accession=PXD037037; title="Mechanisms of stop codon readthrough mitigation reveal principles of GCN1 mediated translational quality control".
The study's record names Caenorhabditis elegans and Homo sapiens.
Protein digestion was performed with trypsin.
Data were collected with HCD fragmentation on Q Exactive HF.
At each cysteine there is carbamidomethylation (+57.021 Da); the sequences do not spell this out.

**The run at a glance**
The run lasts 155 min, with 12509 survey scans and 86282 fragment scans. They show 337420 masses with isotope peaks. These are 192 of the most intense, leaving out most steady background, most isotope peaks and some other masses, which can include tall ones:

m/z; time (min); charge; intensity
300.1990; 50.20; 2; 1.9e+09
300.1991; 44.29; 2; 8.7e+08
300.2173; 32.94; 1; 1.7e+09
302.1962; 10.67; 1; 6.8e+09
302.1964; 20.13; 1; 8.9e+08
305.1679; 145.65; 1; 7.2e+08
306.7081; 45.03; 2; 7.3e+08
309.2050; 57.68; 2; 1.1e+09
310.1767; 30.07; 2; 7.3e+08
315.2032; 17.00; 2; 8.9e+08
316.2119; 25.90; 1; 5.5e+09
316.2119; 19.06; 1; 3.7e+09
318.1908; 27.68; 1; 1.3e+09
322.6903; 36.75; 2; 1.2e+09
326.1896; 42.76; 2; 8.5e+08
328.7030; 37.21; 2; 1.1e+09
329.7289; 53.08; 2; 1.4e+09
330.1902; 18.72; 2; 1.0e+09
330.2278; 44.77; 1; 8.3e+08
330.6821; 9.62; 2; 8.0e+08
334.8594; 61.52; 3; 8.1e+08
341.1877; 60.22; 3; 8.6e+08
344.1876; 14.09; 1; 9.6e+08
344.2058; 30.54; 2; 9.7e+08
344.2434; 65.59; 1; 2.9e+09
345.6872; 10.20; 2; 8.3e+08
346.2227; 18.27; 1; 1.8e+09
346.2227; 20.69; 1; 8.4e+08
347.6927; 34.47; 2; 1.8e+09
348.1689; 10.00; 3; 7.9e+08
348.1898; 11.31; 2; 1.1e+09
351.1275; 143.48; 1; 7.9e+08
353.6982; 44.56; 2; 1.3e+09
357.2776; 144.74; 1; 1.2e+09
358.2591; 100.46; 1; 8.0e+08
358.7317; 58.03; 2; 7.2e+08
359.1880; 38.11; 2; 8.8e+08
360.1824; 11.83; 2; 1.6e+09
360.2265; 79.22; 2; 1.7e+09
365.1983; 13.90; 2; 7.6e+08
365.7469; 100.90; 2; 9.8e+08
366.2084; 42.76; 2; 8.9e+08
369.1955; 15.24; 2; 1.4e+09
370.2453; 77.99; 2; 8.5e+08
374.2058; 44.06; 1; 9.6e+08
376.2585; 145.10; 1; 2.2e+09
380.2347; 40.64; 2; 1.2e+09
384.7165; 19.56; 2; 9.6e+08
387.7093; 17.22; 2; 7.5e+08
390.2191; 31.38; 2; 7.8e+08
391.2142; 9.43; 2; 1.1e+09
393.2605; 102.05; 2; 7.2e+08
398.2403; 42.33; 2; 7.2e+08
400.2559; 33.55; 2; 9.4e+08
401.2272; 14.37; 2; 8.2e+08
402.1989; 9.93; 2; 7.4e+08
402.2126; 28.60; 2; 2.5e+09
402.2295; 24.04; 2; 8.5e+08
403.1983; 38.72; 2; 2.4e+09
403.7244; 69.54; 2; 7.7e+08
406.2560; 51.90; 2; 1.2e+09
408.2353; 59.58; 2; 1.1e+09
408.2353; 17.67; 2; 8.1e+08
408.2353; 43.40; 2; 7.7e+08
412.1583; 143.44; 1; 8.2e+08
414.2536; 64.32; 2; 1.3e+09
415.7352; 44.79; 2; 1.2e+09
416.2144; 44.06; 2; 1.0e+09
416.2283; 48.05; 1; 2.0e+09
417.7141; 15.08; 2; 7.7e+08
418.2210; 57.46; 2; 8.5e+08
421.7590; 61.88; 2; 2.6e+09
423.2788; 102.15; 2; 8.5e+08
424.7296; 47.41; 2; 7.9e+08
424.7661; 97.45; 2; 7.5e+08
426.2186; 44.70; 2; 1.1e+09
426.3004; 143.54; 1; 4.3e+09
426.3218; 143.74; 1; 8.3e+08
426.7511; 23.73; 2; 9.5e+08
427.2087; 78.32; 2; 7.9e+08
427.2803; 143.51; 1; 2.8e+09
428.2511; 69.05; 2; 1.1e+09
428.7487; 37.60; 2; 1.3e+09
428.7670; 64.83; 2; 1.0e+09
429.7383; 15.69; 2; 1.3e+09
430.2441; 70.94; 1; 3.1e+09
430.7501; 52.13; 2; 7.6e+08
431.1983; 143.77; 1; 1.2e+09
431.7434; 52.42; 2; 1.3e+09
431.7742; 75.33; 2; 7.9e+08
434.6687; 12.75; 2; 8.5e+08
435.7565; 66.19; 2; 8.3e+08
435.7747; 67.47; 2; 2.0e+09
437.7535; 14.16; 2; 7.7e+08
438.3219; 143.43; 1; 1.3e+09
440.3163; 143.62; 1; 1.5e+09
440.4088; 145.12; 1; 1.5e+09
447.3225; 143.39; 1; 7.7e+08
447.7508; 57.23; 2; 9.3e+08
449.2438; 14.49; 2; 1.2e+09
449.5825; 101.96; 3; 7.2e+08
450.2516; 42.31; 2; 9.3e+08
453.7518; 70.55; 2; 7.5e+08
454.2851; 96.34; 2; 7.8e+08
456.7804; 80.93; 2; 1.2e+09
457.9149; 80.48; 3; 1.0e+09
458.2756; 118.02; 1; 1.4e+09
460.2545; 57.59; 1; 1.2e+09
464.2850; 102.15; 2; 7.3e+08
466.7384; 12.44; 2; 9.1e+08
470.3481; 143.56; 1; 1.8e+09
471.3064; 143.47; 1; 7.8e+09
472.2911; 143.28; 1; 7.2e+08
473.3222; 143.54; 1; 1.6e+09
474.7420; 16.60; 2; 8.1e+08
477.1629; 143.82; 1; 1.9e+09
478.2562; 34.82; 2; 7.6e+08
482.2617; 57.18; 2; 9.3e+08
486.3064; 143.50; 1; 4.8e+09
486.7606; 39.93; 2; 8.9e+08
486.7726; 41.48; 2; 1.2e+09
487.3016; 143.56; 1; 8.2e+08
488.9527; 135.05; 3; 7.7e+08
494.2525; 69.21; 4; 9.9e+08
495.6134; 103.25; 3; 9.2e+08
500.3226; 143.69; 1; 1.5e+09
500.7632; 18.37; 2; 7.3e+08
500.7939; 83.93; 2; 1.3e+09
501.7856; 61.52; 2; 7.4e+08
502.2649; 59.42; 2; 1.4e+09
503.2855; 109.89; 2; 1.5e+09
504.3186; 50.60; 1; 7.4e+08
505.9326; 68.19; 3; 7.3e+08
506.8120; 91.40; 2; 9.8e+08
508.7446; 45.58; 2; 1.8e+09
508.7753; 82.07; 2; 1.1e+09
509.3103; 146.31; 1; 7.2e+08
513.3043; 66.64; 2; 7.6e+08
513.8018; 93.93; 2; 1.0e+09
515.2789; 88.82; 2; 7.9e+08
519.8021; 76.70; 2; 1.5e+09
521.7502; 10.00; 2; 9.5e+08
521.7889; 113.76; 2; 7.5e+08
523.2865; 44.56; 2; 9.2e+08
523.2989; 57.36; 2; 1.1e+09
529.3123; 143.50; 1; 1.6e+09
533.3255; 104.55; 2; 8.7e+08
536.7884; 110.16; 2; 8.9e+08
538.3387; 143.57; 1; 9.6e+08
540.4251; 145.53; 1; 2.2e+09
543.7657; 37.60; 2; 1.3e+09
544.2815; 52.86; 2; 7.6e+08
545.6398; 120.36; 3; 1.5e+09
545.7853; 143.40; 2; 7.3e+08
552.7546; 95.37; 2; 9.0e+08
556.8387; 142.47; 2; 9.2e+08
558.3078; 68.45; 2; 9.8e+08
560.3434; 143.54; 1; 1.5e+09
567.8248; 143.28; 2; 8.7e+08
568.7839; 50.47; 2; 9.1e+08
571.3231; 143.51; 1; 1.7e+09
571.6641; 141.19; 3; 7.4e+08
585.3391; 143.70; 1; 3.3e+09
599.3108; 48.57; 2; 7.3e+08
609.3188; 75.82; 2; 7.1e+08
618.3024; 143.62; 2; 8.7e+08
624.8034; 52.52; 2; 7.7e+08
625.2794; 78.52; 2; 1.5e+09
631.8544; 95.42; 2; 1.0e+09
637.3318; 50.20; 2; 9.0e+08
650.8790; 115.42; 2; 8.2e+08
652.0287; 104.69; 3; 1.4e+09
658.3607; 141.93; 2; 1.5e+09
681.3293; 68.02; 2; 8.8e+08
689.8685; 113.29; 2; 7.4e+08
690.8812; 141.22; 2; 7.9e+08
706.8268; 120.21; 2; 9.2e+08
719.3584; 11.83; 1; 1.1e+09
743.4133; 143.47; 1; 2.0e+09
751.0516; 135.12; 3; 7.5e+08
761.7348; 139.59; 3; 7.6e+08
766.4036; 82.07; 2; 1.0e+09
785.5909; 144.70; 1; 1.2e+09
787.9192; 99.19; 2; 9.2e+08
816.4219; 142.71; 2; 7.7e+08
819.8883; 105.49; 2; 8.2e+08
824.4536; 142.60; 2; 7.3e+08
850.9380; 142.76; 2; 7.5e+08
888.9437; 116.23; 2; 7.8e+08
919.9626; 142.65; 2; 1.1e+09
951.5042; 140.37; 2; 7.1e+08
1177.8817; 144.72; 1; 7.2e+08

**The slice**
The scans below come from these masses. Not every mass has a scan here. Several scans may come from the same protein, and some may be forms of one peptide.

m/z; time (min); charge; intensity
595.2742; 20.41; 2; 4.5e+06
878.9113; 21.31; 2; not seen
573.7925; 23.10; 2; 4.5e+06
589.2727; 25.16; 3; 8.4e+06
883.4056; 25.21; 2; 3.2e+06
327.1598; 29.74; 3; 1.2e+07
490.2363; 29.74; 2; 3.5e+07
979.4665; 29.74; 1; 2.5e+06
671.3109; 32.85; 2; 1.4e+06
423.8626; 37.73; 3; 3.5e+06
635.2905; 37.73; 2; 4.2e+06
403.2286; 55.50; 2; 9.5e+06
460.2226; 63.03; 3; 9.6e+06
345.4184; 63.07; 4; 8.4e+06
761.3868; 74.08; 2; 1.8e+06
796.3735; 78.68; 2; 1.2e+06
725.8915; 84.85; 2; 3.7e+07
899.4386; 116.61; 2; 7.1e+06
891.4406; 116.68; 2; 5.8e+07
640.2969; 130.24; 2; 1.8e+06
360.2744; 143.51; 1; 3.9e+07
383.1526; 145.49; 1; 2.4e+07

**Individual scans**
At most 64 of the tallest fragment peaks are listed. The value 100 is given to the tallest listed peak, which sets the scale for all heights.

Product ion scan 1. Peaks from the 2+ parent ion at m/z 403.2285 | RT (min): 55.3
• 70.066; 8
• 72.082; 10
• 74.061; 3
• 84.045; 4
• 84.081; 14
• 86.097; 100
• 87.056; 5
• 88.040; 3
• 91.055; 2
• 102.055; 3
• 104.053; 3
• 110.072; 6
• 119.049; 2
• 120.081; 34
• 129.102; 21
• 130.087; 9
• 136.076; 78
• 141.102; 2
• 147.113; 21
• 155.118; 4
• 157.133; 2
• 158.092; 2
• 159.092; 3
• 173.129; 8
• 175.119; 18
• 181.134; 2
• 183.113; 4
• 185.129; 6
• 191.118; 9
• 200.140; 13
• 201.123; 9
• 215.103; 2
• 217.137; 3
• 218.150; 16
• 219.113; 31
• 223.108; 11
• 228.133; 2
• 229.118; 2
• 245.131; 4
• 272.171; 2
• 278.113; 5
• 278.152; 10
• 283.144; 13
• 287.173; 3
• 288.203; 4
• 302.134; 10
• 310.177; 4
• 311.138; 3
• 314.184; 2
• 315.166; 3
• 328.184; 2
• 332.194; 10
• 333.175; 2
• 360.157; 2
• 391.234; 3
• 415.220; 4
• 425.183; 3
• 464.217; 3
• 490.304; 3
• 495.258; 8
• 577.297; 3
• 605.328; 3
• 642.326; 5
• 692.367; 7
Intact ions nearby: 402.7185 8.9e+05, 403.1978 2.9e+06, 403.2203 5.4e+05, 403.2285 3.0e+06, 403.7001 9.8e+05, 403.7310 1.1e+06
Assigned peaks: [(147.11, "y1 +K"), (278.15, "y2 +M"), (391.23, "y3 +I"), (490.30, "y4 +V"), (605.33, "y5 +D"), (692.37, "y6 +S"), (201.12, "b2 +LS"), (415.22, "b4 +DV"), (129.10, "y1-18"), (130.09, "y1-17"), (183.11, "b2-18"), (173.13, "a2"), (302.13, "SDV internal"), (328.18, "DVI internal"), (72.08, "immonium V"), (84.08, "immonium K-17"), (86.10, "immonium L/I"), (88.04, "immonium D"), (104.05, "immonium M")]
Peptide: LSDVIMK
ID confidence: very high, 99%

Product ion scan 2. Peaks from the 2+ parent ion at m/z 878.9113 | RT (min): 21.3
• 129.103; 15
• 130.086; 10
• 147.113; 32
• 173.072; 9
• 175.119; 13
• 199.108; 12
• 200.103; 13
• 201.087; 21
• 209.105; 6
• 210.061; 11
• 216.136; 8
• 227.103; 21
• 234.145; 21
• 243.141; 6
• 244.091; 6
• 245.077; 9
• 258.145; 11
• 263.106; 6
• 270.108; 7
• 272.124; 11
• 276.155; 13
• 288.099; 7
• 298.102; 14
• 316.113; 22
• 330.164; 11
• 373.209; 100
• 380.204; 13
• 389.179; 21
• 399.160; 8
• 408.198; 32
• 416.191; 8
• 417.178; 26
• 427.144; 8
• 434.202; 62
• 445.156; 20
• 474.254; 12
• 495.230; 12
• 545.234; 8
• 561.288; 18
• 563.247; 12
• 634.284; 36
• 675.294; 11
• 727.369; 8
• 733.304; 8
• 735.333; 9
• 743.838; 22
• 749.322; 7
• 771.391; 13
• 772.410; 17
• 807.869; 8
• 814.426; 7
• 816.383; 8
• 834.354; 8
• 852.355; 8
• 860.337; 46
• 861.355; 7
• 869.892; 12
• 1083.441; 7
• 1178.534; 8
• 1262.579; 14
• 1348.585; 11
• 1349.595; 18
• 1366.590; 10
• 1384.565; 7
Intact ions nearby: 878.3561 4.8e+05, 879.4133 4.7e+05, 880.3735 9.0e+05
Assigned peaks: [(147.11, "y1 +K"), (276.16, "y2 +E"), (373.21, "y3 +P"), (474.25, "y4 +T"), (561.29, "y5 +S"), (1262.58, "y12"), (1349.60, "y13 +S"), (743.84, "y14^2+ +H"), (807.87, "y16^2+ +GA"), (200.10, "b3 +AAG"), (408.20, "b5 +AH"), (495.23, "b6 +S"), (852.36, "b9 +NEN"), (1083.44, "b12 +GSS"), (129.10, "y1-18"), (130.09, "y1-17"), (258.15, "y2-18"), (735.33, "y14-17^2+"), (834.35, "b9-18"), (1178.53, "b13-18"), (1366.59, "b15-18"), (380.20, "a5"), (869.89, "precursor-18^2+")]
Peptide: AAGAHSNENGSSISTPEK
ID confidence: very high, 99%

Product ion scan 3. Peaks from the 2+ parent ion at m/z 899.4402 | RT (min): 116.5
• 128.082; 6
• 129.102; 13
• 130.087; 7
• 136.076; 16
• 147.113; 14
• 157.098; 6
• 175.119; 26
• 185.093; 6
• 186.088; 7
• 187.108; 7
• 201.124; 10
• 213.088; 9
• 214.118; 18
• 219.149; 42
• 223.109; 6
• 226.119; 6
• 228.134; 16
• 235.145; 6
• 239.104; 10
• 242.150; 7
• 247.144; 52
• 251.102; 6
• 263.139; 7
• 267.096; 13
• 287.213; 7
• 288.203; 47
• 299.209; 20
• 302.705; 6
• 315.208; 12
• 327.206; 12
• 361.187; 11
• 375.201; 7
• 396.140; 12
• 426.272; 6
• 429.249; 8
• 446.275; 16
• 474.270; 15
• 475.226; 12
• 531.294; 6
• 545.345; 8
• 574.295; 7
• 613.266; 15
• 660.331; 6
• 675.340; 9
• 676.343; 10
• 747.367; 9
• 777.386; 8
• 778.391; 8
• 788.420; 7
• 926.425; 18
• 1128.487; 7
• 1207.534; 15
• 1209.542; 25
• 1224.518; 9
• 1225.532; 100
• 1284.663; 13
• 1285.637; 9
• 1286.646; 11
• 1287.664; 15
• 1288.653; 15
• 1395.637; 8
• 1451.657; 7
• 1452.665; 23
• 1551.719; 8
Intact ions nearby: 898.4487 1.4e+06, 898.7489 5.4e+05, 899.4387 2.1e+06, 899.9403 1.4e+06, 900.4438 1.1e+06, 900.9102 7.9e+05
Assigned peaks: no assignments
Peptide: not identified

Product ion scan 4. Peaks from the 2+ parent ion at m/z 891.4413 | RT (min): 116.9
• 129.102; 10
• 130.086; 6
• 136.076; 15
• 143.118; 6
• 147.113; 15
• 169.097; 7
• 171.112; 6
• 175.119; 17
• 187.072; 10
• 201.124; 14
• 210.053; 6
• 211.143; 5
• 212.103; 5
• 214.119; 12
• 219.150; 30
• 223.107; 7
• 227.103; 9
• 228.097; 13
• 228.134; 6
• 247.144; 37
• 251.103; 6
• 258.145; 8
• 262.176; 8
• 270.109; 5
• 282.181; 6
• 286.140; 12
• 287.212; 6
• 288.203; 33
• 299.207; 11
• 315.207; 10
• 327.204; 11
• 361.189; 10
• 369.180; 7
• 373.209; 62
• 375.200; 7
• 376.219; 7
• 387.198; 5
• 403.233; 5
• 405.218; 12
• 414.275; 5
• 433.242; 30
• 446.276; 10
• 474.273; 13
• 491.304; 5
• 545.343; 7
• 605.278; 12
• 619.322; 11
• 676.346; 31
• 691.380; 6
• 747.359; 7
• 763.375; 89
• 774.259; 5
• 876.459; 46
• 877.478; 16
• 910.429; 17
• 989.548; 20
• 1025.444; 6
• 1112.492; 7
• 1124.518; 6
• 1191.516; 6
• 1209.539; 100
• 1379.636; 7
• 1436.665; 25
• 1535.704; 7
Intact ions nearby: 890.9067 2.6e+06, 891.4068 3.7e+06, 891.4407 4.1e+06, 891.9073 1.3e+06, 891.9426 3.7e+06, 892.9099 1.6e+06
Assigned peaks: [(175.12, "y1 +R"), (288.20, "y2 +L"), (747.36, "y6"), (910.43, "y7 +Y"), (1025.44, "y8 +D"), (1112.49, "y9 +S"), (1209.54, "y10 +P"), (605.28, "y10^2+"), (1436.67, "y13 +GGL"), (247.14, "b2 +VF"), (403.23, "b4 +VG"), (1379.64, "b13"), (1191.52, "y10-18"), (219.15, "a2"), (214.12, "VGG internal"), (228.13, "GGL internal"), (327.20, "VGGL internal"), (361.19, "FVGG internal"), (136.08, "immonium Y")]
Peptide: VFVGGLPSDYSEQDLR
ID confidence: very high, 99%

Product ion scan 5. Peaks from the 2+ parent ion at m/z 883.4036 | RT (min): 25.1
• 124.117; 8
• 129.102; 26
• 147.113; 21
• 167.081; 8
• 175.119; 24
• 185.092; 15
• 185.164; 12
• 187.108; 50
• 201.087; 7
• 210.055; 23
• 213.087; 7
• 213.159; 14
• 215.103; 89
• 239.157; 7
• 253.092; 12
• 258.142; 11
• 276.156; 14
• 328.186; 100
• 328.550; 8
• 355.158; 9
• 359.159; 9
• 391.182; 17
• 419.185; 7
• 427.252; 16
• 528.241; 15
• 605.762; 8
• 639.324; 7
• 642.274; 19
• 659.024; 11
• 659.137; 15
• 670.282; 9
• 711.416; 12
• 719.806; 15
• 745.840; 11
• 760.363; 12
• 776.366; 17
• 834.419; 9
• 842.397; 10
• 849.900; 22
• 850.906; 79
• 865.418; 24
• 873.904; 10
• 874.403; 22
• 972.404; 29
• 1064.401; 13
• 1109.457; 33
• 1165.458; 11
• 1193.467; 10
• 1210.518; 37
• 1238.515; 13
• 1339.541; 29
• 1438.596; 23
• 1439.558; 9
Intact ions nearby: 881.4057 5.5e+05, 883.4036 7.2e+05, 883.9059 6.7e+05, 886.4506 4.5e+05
Assigned peaks: [(147.11, "y1 +K"), (276.16, "y2 +E"), (391.18, "y3 +D"), (528.24, "y4 +H"), (972.40, "y8"), (1109.46, "y9 +H"), (1210.52, "y10 +T"), (605.76, "y10^2+"), (1339.54, "y11 +E"), (670.28, "y11^2+"), (1438.60, "y12 +V"), (719.81, "y12^2+"), (776.37, "y13^2+ +L"), (215.10, "b2 +DV"), (328.19, "b3 +L"), (427.25, "b4 +V"), (745.84, "b13^2+"), (129.10, "y1-18"), (258.14, "y2-18"), (1193.47, "y10-17"), (639.32, "b6-18"), (187.11, "a2"), (874.40, "precursor-18^2+"), (185.16, "VL-28 internal"), (213.16, "VL internal"), (253.09, "HD internal")]
Peptide: DVLVETHSNNEHDEK
ID confidence: very high, 99%

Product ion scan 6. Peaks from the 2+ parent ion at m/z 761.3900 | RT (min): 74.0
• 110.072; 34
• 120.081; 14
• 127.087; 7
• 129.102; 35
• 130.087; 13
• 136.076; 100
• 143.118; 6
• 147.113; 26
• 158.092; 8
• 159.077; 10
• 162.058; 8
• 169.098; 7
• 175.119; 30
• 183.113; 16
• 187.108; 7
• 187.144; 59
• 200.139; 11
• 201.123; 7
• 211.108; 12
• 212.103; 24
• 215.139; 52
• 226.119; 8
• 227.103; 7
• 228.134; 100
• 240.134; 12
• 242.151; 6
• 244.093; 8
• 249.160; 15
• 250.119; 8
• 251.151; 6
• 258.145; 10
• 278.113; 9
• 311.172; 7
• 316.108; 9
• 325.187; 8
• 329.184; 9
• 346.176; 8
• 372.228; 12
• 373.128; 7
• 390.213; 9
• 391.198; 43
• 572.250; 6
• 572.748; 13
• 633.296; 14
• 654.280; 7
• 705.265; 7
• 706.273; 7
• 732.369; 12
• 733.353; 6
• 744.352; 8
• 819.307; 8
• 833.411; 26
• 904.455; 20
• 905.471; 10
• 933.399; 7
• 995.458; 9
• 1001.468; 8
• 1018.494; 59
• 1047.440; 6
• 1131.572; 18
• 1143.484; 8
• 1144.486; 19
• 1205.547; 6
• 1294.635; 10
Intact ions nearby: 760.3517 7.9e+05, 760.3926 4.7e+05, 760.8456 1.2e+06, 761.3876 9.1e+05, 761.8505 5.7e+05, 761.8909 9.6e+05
Assigned peaks: [(175.12, "y1 +R"), (390.21, "y3 +SQ"), (633.30, "y5 +NE"), (732.37, "y6 +V"), (833.41, "y7 +T"), (904.46, "y8 +A"), (1018.49, "y9 +N"), (1131.57, "y10 +I"), (1294.64, "y11 +Y"), (228.13, "b2 +LN"), (391.20, "b3 +Y"), (158.09, "y1-17"), (1001.47, "y9-17"), (211.11, "b2-17"), (200.14, "a2"), (183.11, "TV-18 internal"), (201.12, "TV internal"), (244.09, "NE internal"), (250.12, "NY-28 internal"), (278.11, "NY internal"), (136.08, "immonium Y")]
Peptide: LNYINATVNESQR
ID confidence: very high, 99%

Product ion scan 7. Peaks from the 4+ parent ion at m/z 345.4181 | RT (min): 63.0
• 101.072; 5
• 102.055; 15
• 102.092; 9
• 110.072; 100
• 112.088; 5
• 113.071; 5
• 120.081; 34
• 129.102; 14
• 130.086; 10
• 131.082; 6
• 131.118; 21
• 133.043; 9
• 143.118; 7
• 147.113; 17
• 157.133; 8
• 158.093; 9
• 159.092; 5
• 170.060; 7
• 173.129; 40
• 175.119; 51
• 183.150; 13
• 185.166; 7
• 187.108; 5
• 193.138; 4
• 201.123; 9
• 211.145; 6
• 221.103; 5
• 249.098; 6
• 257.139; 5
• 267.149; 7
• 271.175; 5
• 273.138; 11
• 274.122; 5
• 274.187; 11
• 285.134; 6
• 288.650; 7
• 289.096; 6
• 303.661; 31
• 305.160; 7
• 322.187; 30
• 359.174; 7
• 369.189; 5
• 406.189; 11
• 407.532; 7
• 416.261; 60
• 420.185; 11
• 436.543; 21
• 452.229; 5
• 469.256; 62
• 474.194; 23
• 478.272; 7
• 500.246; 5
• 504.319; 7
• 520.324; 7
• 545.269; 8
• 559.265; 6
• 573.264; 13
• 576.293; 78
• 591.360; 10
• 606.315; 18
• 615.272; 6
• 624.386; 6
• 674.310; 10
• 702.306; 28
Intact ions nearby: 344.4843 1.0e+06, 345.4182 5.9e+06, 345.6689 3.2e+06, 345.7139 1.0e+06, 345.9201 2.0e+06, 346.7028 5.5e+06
Assigned peaks: [(175.12, "y1 +R"), (322.19, "y2 +F"), (469.26, "y3 +F"), (606.32, "y4 +H"), (303.66, "y4^2+"), (369.19, "y8^3+"), (407.53, "y9^3+ +D"), (436.54, "y10^3+ +S"), (158.09, "y1-17"), (305.16, "y2-17"), (452.23, "y3-17"), (359.17, "y5-18^2+"), (131.08, "a2"), (257.14, "HF-28 internal"), (285.13, "HF internal"), (474.19, "SDRD internal"), (500.25, "RDVE internal"), (102.06, "immonium E"), (110.07, "immonium H"), (112.09, "immonium R-17"), (120.08, "immonium F")]
Peptide: ASDRDVEHFFR
ID confidence: very high, 99%

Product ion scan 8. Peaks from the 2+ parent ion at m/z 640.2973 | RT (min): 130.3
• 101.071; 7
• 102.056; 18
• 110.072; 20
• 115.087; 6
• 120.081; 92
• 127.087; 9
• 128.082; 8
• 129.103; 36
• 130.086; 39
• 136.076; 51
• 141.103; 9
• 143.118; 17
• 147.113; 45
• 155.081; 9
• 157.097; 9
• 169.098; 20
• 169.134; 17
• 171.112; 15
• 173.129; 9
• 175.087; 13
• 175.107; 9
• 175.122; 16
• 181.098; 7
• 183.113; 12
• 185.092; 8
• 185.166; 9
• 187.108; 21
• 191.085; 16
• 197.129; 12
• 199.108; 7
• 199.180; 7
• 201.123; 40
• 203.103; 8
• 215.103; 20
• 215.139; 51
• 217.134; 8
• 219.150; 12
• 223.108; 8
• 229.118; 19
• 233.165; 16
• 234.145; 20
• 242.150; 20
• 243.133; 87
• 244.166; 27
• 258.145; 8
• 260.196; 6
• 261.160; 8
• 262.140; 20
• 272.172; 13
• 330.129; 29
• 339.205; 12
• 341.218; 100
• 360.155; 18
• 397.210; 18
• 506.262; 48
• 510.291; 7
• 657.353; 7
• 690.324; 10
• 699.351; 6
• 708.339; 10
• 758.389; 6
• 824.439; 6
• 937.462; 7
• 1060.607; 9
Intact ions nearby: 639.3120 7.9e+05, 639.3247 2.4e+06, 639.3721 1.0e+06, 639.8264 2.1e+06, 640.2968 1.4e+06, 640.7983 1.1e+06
Assigned peaks: [(147.11, "y1 +K"), (262.14, "y2 +D"), (506.26, "y4 +PF"), (708.34, "y5 +W[Oxidation]"), (215.10, "b2 +VD"), (330.13, "b3 +D"), (129.10, "y1-18"), (130.09, "y1-17"), (690.32, "y5-18"), (187.11, "a2"), (360.16, "PFD internal"), (102.06, "immonium E"), (120.08, "immonium F")]
Peptide: VDDIEW[Oxidation]PFDK
ID confidence: moderate, 75%

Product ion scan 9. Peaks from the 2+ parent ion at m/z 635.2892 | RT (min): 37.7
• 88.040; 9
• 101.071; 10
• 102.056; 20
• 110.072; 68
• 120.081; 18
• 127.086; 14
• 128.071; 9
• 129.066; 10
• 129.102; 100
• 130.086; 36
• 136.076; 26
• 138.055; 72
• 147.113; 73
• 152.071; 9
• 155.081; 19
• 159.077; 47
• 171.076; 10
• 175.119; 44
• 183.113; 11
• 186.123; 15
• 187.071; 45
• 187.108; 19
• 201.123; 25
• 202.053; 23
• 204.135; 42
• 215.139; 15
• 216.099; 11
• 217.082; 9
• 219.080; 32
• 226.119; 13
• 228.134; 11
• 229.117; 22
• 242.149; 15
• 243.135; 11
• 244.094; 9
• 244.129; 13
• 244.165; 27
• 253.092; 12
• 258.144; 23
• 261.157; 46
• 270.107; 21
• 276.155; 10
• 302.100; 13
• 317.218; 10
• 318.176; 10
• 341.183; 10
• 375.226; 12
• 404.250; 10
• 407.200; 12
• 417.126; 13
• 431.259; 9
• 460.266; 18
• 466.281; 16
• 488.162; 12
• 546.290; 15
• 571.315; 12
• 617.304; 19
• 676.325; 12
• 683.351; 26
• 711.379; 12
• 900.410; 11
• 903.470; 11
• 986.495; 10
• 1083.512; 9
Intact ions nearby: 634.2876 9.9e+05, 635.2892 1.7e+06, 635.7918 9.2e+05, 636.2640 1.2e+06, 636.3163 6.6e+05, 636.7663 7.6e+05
Assigned peaks: [(147.11, "y1 +K"), (204.14, "y2 +G"), (318.18, "y3 +N"), (431.26, "y4 +L"), (546.29, "y5 +D"), (683.35, "y6 +H"), (1083.51, "y10"), (187.07, "b2 +DA"), (302.10, "b3 +D"), (417.13, "b4 +D"), (488.16, "b5 +A"), (129.10, "y1-18"), (130.09, "y1-17"), (186.12, "y2-18"), (187.11, "y2-17"), (88.04, "a1"), (159.08, "a2"), (110.07, "immonium H")]
Peptide: DADDAVHDLNGK
ID confidence: very high, 99%

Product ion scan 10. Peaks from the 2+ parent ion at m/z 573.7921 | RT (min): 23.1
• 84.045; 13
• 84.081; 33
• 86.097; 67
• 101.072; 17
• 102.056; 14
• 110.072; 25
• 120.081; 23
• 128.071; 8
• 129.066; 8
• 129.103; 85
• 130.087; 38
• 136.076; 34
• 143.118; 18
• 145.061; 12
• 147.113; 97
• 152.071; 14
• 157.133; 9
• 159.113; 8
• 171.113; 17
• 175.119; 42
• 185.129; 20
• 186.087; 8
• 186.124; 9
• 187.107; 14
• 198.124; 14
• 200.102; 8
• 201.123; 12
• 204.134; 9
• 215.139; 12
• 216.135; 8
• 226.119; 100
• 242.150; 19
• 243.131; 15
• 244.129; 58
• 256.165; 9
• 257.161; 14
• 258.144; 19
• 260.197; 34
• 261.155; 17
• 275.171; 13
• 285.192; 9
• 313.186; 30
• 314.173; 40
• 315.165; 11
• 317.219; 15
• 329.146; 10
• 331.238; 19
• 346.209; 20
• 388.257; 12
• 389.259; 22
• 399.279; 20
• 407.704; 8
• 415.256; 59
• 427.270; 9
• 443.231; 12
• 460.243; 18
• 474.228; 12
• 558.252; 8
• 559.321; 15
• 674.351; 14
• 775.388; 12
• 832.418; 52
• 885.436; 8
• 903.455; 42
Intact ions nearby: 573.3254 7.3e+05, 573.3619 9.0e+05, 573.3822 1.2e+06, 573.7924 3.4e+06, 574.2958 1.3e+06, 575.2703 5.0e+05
Assigned peaks: [(147.11, "y1 +K"), (275.17, "y2 +Q"), (346.21, "y3 +A"), (559.32, "y5 +VN"), (674.35, "y6 +D"), (775.39, "y7 +T"), (832.42, "y8 +G"), (903.46, "y9 +A"), (145.06, "b2 +GS"), (244.13, "b3 +V"), (315.17, "b4 +A"), (129.10, "y1-18"), (130.09, "y1-17"), (257.16, "y2-18"), (258.14, "y2-17"), (443.23, "y4-17"), (407.70, "y8-18^2+"), (885.44, "y9-18"), (226.12, "b3-18"), (216.14, "a3"), (329.15, "DVN internal"), (84.05, "immonium Q-17"), (84.08, "immonium K-17"), (101.07, "immonium Q")]
Peptide: GSVAGTDVNAQK
ID confidence: very high, 99%

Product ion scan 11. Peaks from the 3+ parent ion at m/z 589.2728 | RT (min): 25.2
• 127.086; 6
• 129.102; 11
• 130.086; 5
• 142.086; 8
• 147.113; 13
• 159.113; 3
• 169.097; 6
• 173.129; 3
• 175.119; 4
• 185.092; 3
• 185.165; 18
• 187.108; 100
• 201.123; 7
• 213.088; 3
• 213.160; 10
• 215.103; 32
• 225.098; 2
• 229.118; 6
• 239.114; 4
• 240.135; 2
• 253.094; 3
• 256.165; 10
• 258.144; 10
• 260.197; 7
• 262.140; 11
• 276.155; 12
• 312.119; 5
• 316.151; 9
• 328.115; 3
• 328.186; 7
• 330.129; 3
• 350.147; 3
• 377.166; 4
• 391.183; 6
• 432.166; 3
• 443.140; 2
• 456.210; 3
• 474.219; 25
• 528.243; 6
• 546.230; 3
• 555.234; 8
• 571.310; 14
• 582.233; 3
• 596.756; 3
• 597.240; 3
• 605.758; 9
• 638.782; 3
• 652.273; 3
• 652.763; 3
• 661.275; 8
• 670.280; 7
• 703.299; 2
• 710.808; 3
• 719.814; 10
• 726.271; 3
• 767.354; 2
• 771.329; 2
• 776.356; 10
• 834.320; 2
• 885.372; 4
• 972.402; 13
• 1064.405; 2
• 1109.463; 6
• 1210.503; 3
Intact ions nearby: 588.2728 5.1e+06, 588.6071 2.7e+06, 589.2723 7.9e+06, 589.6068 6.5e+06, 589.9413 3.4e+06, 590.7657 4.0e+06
The same neutral mass as scan 5, in a different charge state and at about the same time. Shared peaks include that scan's y4, y8, y9, y10, y10^2+, y11^2+, y12^2+ and y13^2+.
Assigned peaks: [(147.11, "y1 +K"), (276.16, "y2 +E"), (391.18, "y3 +D"), (528.24, "y4 +H"), (771.33, "y6 +NE"), (885.37, "y7 +N"), (972.40, "y8 +S"), (1109.46, "y9 +H"), (555.23, "y9^2+"), (1210.50, "y10 +T"), (605.76, "y10^2+"), (670.28, "y11^2+ +E"), (719.81, "y12^2+ +V"), (776.36, "y13^2+ +L"), (215.10, "b2 +DV"), (328.19, "b3 +L"), (129.10, "y1-18"), (130.09, "y1-17"), (258.14, "y2-18"), (377.17, "y6-18^2+"), (546.23, "y9-18^2+"), (596.76, "y10-18^2+"), (597.24, "y10-17^2+"), (661.28, "y11-18^2+"), (710.81, "y12-18^2+"), (767.35, "y13-18^2+"), (187.11, "a2"), (185.17, "VL-28 internal"), (201.12, "VE-28 internal"), (213.16, "VL internal"), (225.10, "HS internal"), (229.12, "VE internal"), (239.11, "TH internal"), (253.09, "HD internal")]
Peptide: DVLVETHSNNEHDEK
ID confidence: very high, 99%

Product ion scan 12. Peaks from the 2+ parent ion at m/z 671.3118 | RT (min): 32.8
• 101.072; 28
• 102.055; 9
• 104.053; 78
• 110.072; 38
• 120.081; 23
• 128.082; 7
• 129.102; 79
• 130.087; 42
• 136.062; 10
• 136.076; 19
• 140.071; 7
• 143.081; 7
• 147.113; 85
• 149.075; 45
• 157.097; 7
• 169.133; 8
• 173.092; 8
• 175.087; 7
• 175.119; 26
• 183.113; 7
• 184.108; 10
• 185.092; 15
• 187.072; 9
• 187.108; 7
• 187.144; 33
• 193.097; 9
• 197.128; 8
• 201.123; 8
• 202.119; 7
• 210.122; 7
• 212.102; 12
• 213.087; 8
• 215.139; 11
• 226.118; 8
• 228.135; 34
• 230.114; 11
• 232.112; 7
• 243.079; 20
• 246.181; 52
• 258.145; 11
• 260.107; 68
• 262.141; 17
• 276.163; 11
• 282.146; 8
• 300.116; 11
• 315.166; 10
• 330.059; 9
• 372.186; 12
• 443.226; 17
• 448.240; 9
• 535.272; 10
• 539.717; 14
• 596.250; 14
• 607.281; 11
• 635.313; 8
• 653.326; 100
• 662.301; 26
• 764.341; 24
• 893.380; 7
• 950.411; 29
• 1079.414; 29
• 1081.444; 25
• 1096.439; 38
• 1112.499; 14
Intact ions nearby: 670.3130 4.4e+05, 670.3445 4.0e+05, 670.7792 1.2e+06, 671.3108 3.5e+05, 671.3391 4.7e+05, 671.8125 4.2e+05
Assigned peaks: no assignments
Peptide: unidentified

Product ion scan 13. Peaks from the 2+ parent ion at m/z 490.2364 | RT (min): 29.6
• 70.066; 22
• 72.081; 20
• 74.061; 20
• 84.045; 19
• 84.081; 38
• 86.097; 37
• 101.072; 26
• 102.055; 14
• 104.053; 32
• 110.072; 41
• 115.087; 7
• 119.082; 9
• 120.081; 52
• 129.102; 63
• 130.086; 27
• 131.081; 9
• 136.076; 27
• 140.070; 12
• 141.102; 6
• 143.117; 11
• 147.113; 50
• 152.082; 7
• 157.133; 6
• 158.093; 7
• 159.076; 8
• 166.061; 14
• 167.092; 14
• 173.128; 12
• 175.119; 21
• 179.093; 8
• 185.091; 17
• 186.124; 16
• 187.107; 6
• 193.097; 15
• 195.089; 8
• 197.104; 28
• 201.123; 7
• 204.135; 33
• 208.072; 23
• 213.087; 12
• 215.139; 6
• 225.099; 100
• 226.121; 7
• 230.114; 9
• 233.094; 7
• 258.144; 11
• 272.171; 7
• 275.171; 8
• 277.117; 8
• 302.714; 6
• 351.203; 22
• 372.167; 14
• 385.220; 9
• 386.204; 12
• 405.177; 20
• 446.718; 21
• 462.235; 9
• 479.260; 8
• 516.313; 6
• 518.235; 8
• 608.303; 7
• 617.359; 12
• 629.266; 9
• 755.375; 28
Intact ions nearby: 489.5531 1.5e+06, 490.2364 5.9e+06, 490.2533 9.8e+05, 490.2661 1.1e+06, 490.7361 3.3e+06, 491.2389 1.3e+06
Assigned peaks: [(147.11, "y1 +K"), (204.14, "y2 +G"), (351.20, "y3 +F"), (479.26, "y4 +Q"), (608.30, "y5 +E"), (755.38, "y6 +F"), (446.72, "y7^2+ +H"), (225.10, "b2 +SH"), (372.17, "b3 +F"), (629.27, "b5 +EQ"), (129.10, "y1-18"), (130.09, "y1-17"), (186.12, "y2-18"), (187.11, "y2-17"), (462.24, "y4-17"), (197.10, "a2"), (405.18, "FEQ internal"), (84.05, "immonium E-18"), (84.08, "immonium K-17"), (101.07, "immonium Q"), (102.06, "immonium E"), (110.07, "immonium H"), (120.08, "immonium F")]
Peptide: SHFEQFGK
ID confidence: very high, 99%

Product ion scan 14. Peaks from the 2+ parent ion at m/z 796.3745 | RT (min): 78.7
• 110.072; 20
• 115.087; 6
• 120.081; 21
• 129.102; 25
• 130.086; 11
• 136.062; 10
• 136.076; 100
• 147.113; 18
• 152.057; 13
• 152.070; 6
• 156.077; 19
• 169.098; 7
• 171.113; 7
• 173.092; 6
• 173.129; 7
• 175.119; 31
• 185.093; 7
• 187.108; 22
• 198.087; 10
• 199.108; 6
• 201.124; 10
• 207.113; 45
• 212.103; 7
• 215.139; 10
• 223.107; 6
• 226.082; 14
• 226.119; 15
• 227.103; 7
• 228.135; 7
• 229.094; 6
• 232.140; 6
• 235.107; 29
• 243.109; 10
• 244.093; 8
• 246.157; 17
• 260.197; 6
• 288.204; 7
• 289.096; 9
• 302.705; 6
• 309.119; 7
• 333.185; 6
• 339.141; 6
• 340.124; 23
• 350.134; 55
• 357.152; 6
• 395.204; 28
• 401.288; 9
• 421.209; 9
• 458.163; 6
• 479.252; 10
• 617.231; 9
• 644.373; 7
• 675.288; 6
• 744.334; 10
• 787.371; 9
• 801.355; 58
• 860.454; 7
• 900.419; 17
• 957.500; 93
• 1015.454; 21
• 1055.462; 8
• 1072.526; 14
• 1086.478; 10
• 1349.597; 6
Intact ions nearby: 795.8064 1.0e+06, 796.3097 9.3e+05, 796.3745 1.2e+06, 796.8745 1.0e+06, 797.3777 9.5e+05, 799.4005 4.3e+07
Assigned peaks: [(175.12, "y1 +R"), (288.20, "y2 +L"), (401.29, "y3 +I"), (644.37, "y5 +QD"), (860.45, "y7 +SE"), (957.50, "y8 +P"), (479.25, "y8^2+"), (1072.53, "y9 +D"), (243.11, "b2 +QN"), (357.15, "b3 +N"), (226.08, "b2-17"), (339.14, "b3-18"), (340.12, "b3-17"), (617.23, "b5-18"), (787.37, "precursor-18^2+"), (136.08, "immonium Y")]
Peptide: QNNYDPSEQDILR
ID confidence: very high, 99%

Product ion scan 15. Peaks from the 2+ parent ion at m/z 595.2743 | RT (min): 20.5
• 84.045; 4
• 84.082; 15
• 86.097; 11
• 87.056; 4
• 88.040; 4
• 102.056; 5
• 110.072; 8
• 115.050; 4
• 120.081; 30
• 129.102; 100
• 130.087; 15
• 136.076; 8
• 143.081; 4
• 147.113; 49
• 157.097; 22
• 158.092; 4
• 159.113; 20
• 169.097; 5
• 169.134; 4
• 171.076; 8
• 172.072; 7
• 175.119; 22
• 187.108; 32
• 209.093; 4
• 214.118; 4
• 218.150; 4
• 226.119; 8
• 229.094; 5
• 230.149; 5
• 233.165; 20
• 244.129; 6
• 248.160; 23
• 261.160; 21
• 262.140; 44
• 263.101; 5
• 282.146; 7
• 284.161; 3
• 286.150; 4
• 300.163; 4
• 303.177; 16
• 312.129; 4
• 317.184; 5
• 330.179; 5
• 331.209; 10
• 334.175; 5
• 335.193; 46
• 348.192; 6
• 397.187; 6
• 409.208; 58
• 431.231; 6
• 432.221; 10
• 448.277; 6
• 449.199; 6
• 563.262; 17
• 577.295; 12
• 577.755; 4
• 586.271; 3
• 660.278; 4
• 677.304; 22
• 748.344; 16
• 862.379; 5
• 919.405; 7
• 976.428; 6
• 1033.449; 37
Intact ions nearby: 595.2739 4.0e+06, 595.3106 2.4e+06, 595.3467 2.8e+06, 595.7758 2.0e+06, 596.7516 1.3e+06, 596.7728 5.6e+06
Assigned peaks: [(175.12, "y1 +R"), (303.18, "y2 +Q"), (432.22, "y3 +E"), (563.26, "y4 +M"), (677.30, "y5 +N"), (748.34, "y6 +A"), (862.38, "y7 +N"), (919.41, "y8 +G"), (976.43, "y9 +G"), (1033.45, "y10 +G"), (157.10, "b2 +GV"), (214.12, "b3 +G"), (158.09, "y1-17"), (286.15, "y2-17"), (660.28, "y5-17"), (129.10, "a2"), (586.27, "precursor-18^2+"), (172.07, "GGG internal"), (229.09, "GGN internal"), (84.05, "immonium E-18"), (87.06, "immonium N"), (102.06, "immonium E")]
Peptide: GVGGGNANMEQR
ID confidence: very high, 99%

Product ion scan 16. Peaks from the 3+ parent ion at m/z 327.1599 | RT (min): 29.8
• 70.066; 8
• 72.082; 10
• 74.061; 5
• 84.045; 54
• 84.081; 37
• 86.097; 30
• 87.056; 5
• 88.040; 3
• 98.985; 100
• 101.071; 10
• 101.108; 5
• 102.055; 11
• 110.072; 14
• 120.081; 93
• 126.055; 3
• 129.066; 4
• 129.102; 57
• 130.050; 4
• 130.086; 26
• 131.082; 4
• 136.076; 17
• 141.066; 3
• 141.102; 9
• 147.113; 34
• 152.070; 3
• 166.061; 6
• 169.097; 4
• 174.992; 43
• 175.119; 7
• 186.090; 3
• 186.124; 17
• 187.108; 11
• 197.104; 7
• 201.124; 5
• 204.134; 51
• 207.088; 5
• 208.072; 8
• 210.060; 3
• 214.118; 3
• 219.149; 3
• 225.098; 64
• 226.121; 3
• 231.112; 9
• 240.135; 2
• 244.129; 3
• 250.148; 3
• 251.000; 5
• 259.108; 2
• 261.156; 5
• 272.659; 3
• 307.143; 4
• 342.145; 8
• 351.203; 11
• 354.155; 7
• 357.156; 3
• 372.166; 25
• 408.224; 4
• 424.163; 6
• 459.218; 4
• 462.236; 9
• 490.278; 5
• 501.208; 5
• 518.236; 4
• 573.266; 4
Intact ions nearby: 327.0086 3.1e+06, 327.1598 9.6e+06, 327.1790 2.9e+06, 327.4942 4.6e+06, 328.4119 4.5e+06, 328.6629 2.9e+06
The same neutral mass as scan 13, in a different charge state and at about the same time. The peaks in common include scan 13's b2, b3, y1, y2 and y3.
Assigned peaks: [(147.11, "y1 +K"), (74.06, "y1^2+"), (204.13, "y2 +G"), (351.20, "y3 +F"), (240.14, "y4^2+ +Q"), (225.10, "b2 +SH"), (372.17, "b3 +F"), (501.21, "b4 +E"), (129.10, "y1-18"), (130.09, "y1-17"), (186.12, "y2-18"), (187.11, "y2-17"), (462.24, "y4-17"), (207.09, "b2-18"), (354.16, "b3-18"), (197.10, "a2"), (84.05, "immonium E-18"), (84.08, "immonium K-17"), (101.07, "immonium Q"), (101.11, "immonium K"), (102.06, "immonium E"), (110.07, "immonium H"), (120.08, "immonium F")]
Peptide: SHFEQFGK
ID confidence: very high, 99%

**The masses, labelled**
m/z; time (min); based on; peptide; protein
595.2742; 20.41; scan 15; GVGGGNANMEQR; fust-1
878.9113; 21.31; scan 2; AAGAHSNENGSSISTPEK; tric-1B.1
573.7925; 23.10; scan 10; GSVAGTDVNAQK; ddx-23
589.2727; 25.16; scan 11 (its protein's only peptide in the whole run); DVLVETHSNNEHDEK; zipt-9 (rests on one peptide)
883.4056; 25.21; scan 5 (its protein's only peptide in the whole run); DVLVETHSNNEHDEK; zipt-9 (rests on one peptide)
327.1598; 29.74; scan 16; SHFEQFGK; sqd-1
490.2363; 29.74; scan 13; SHFEQFGK; sqd-1
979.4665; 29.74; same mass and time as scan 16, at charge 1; SHFEQFGK; sqd-1
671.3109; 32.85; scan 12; unassigned; -
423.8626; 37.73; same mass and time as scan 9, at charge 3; DADDAVHDLNGK; rsp-2
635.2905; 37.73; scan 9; DADDAVHDLNGK; rsp-2
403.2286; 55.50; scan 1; LSDVIMK; rsp-2
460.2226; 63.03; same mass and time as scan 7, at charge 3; ASDRDVEHFFR; rsp-2
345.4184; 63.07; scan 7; ASDRDVEHFFR; rsp-2
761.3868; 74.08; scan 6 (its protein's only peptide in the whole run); LNYINATVNESQR; cyp-33e1 (rests on one peptide)
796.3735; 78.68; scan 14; QNNYDPSEQDILR; gsa-1
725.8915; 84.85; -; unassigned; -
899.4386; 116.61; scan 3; unassigned; -
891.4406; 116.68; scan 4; VFVGGLPSDYSEQDLR; sqd-1
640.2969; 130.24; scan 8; VDDIEW[Oxidation]PFDK (uncertain); sqd-1, if the peptide is right
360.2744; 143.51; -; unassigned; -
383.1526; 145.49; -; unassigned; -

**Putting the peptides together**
- Scans 1, 7 and 9: 3 peptides of Probable splicing factor, arginine/serine-rich 2 (rsp-2, Q23120). These scans cover residues 13-23, 28-34 and 47-58 of its 281 residues.
- Scans 4, 13 and 16: 2 peptides of RRM domain-containing protein (sqd-1, Q4W5P0). These scans cover residues 112-135 of its 308 residues. Scan 8 may belong here too.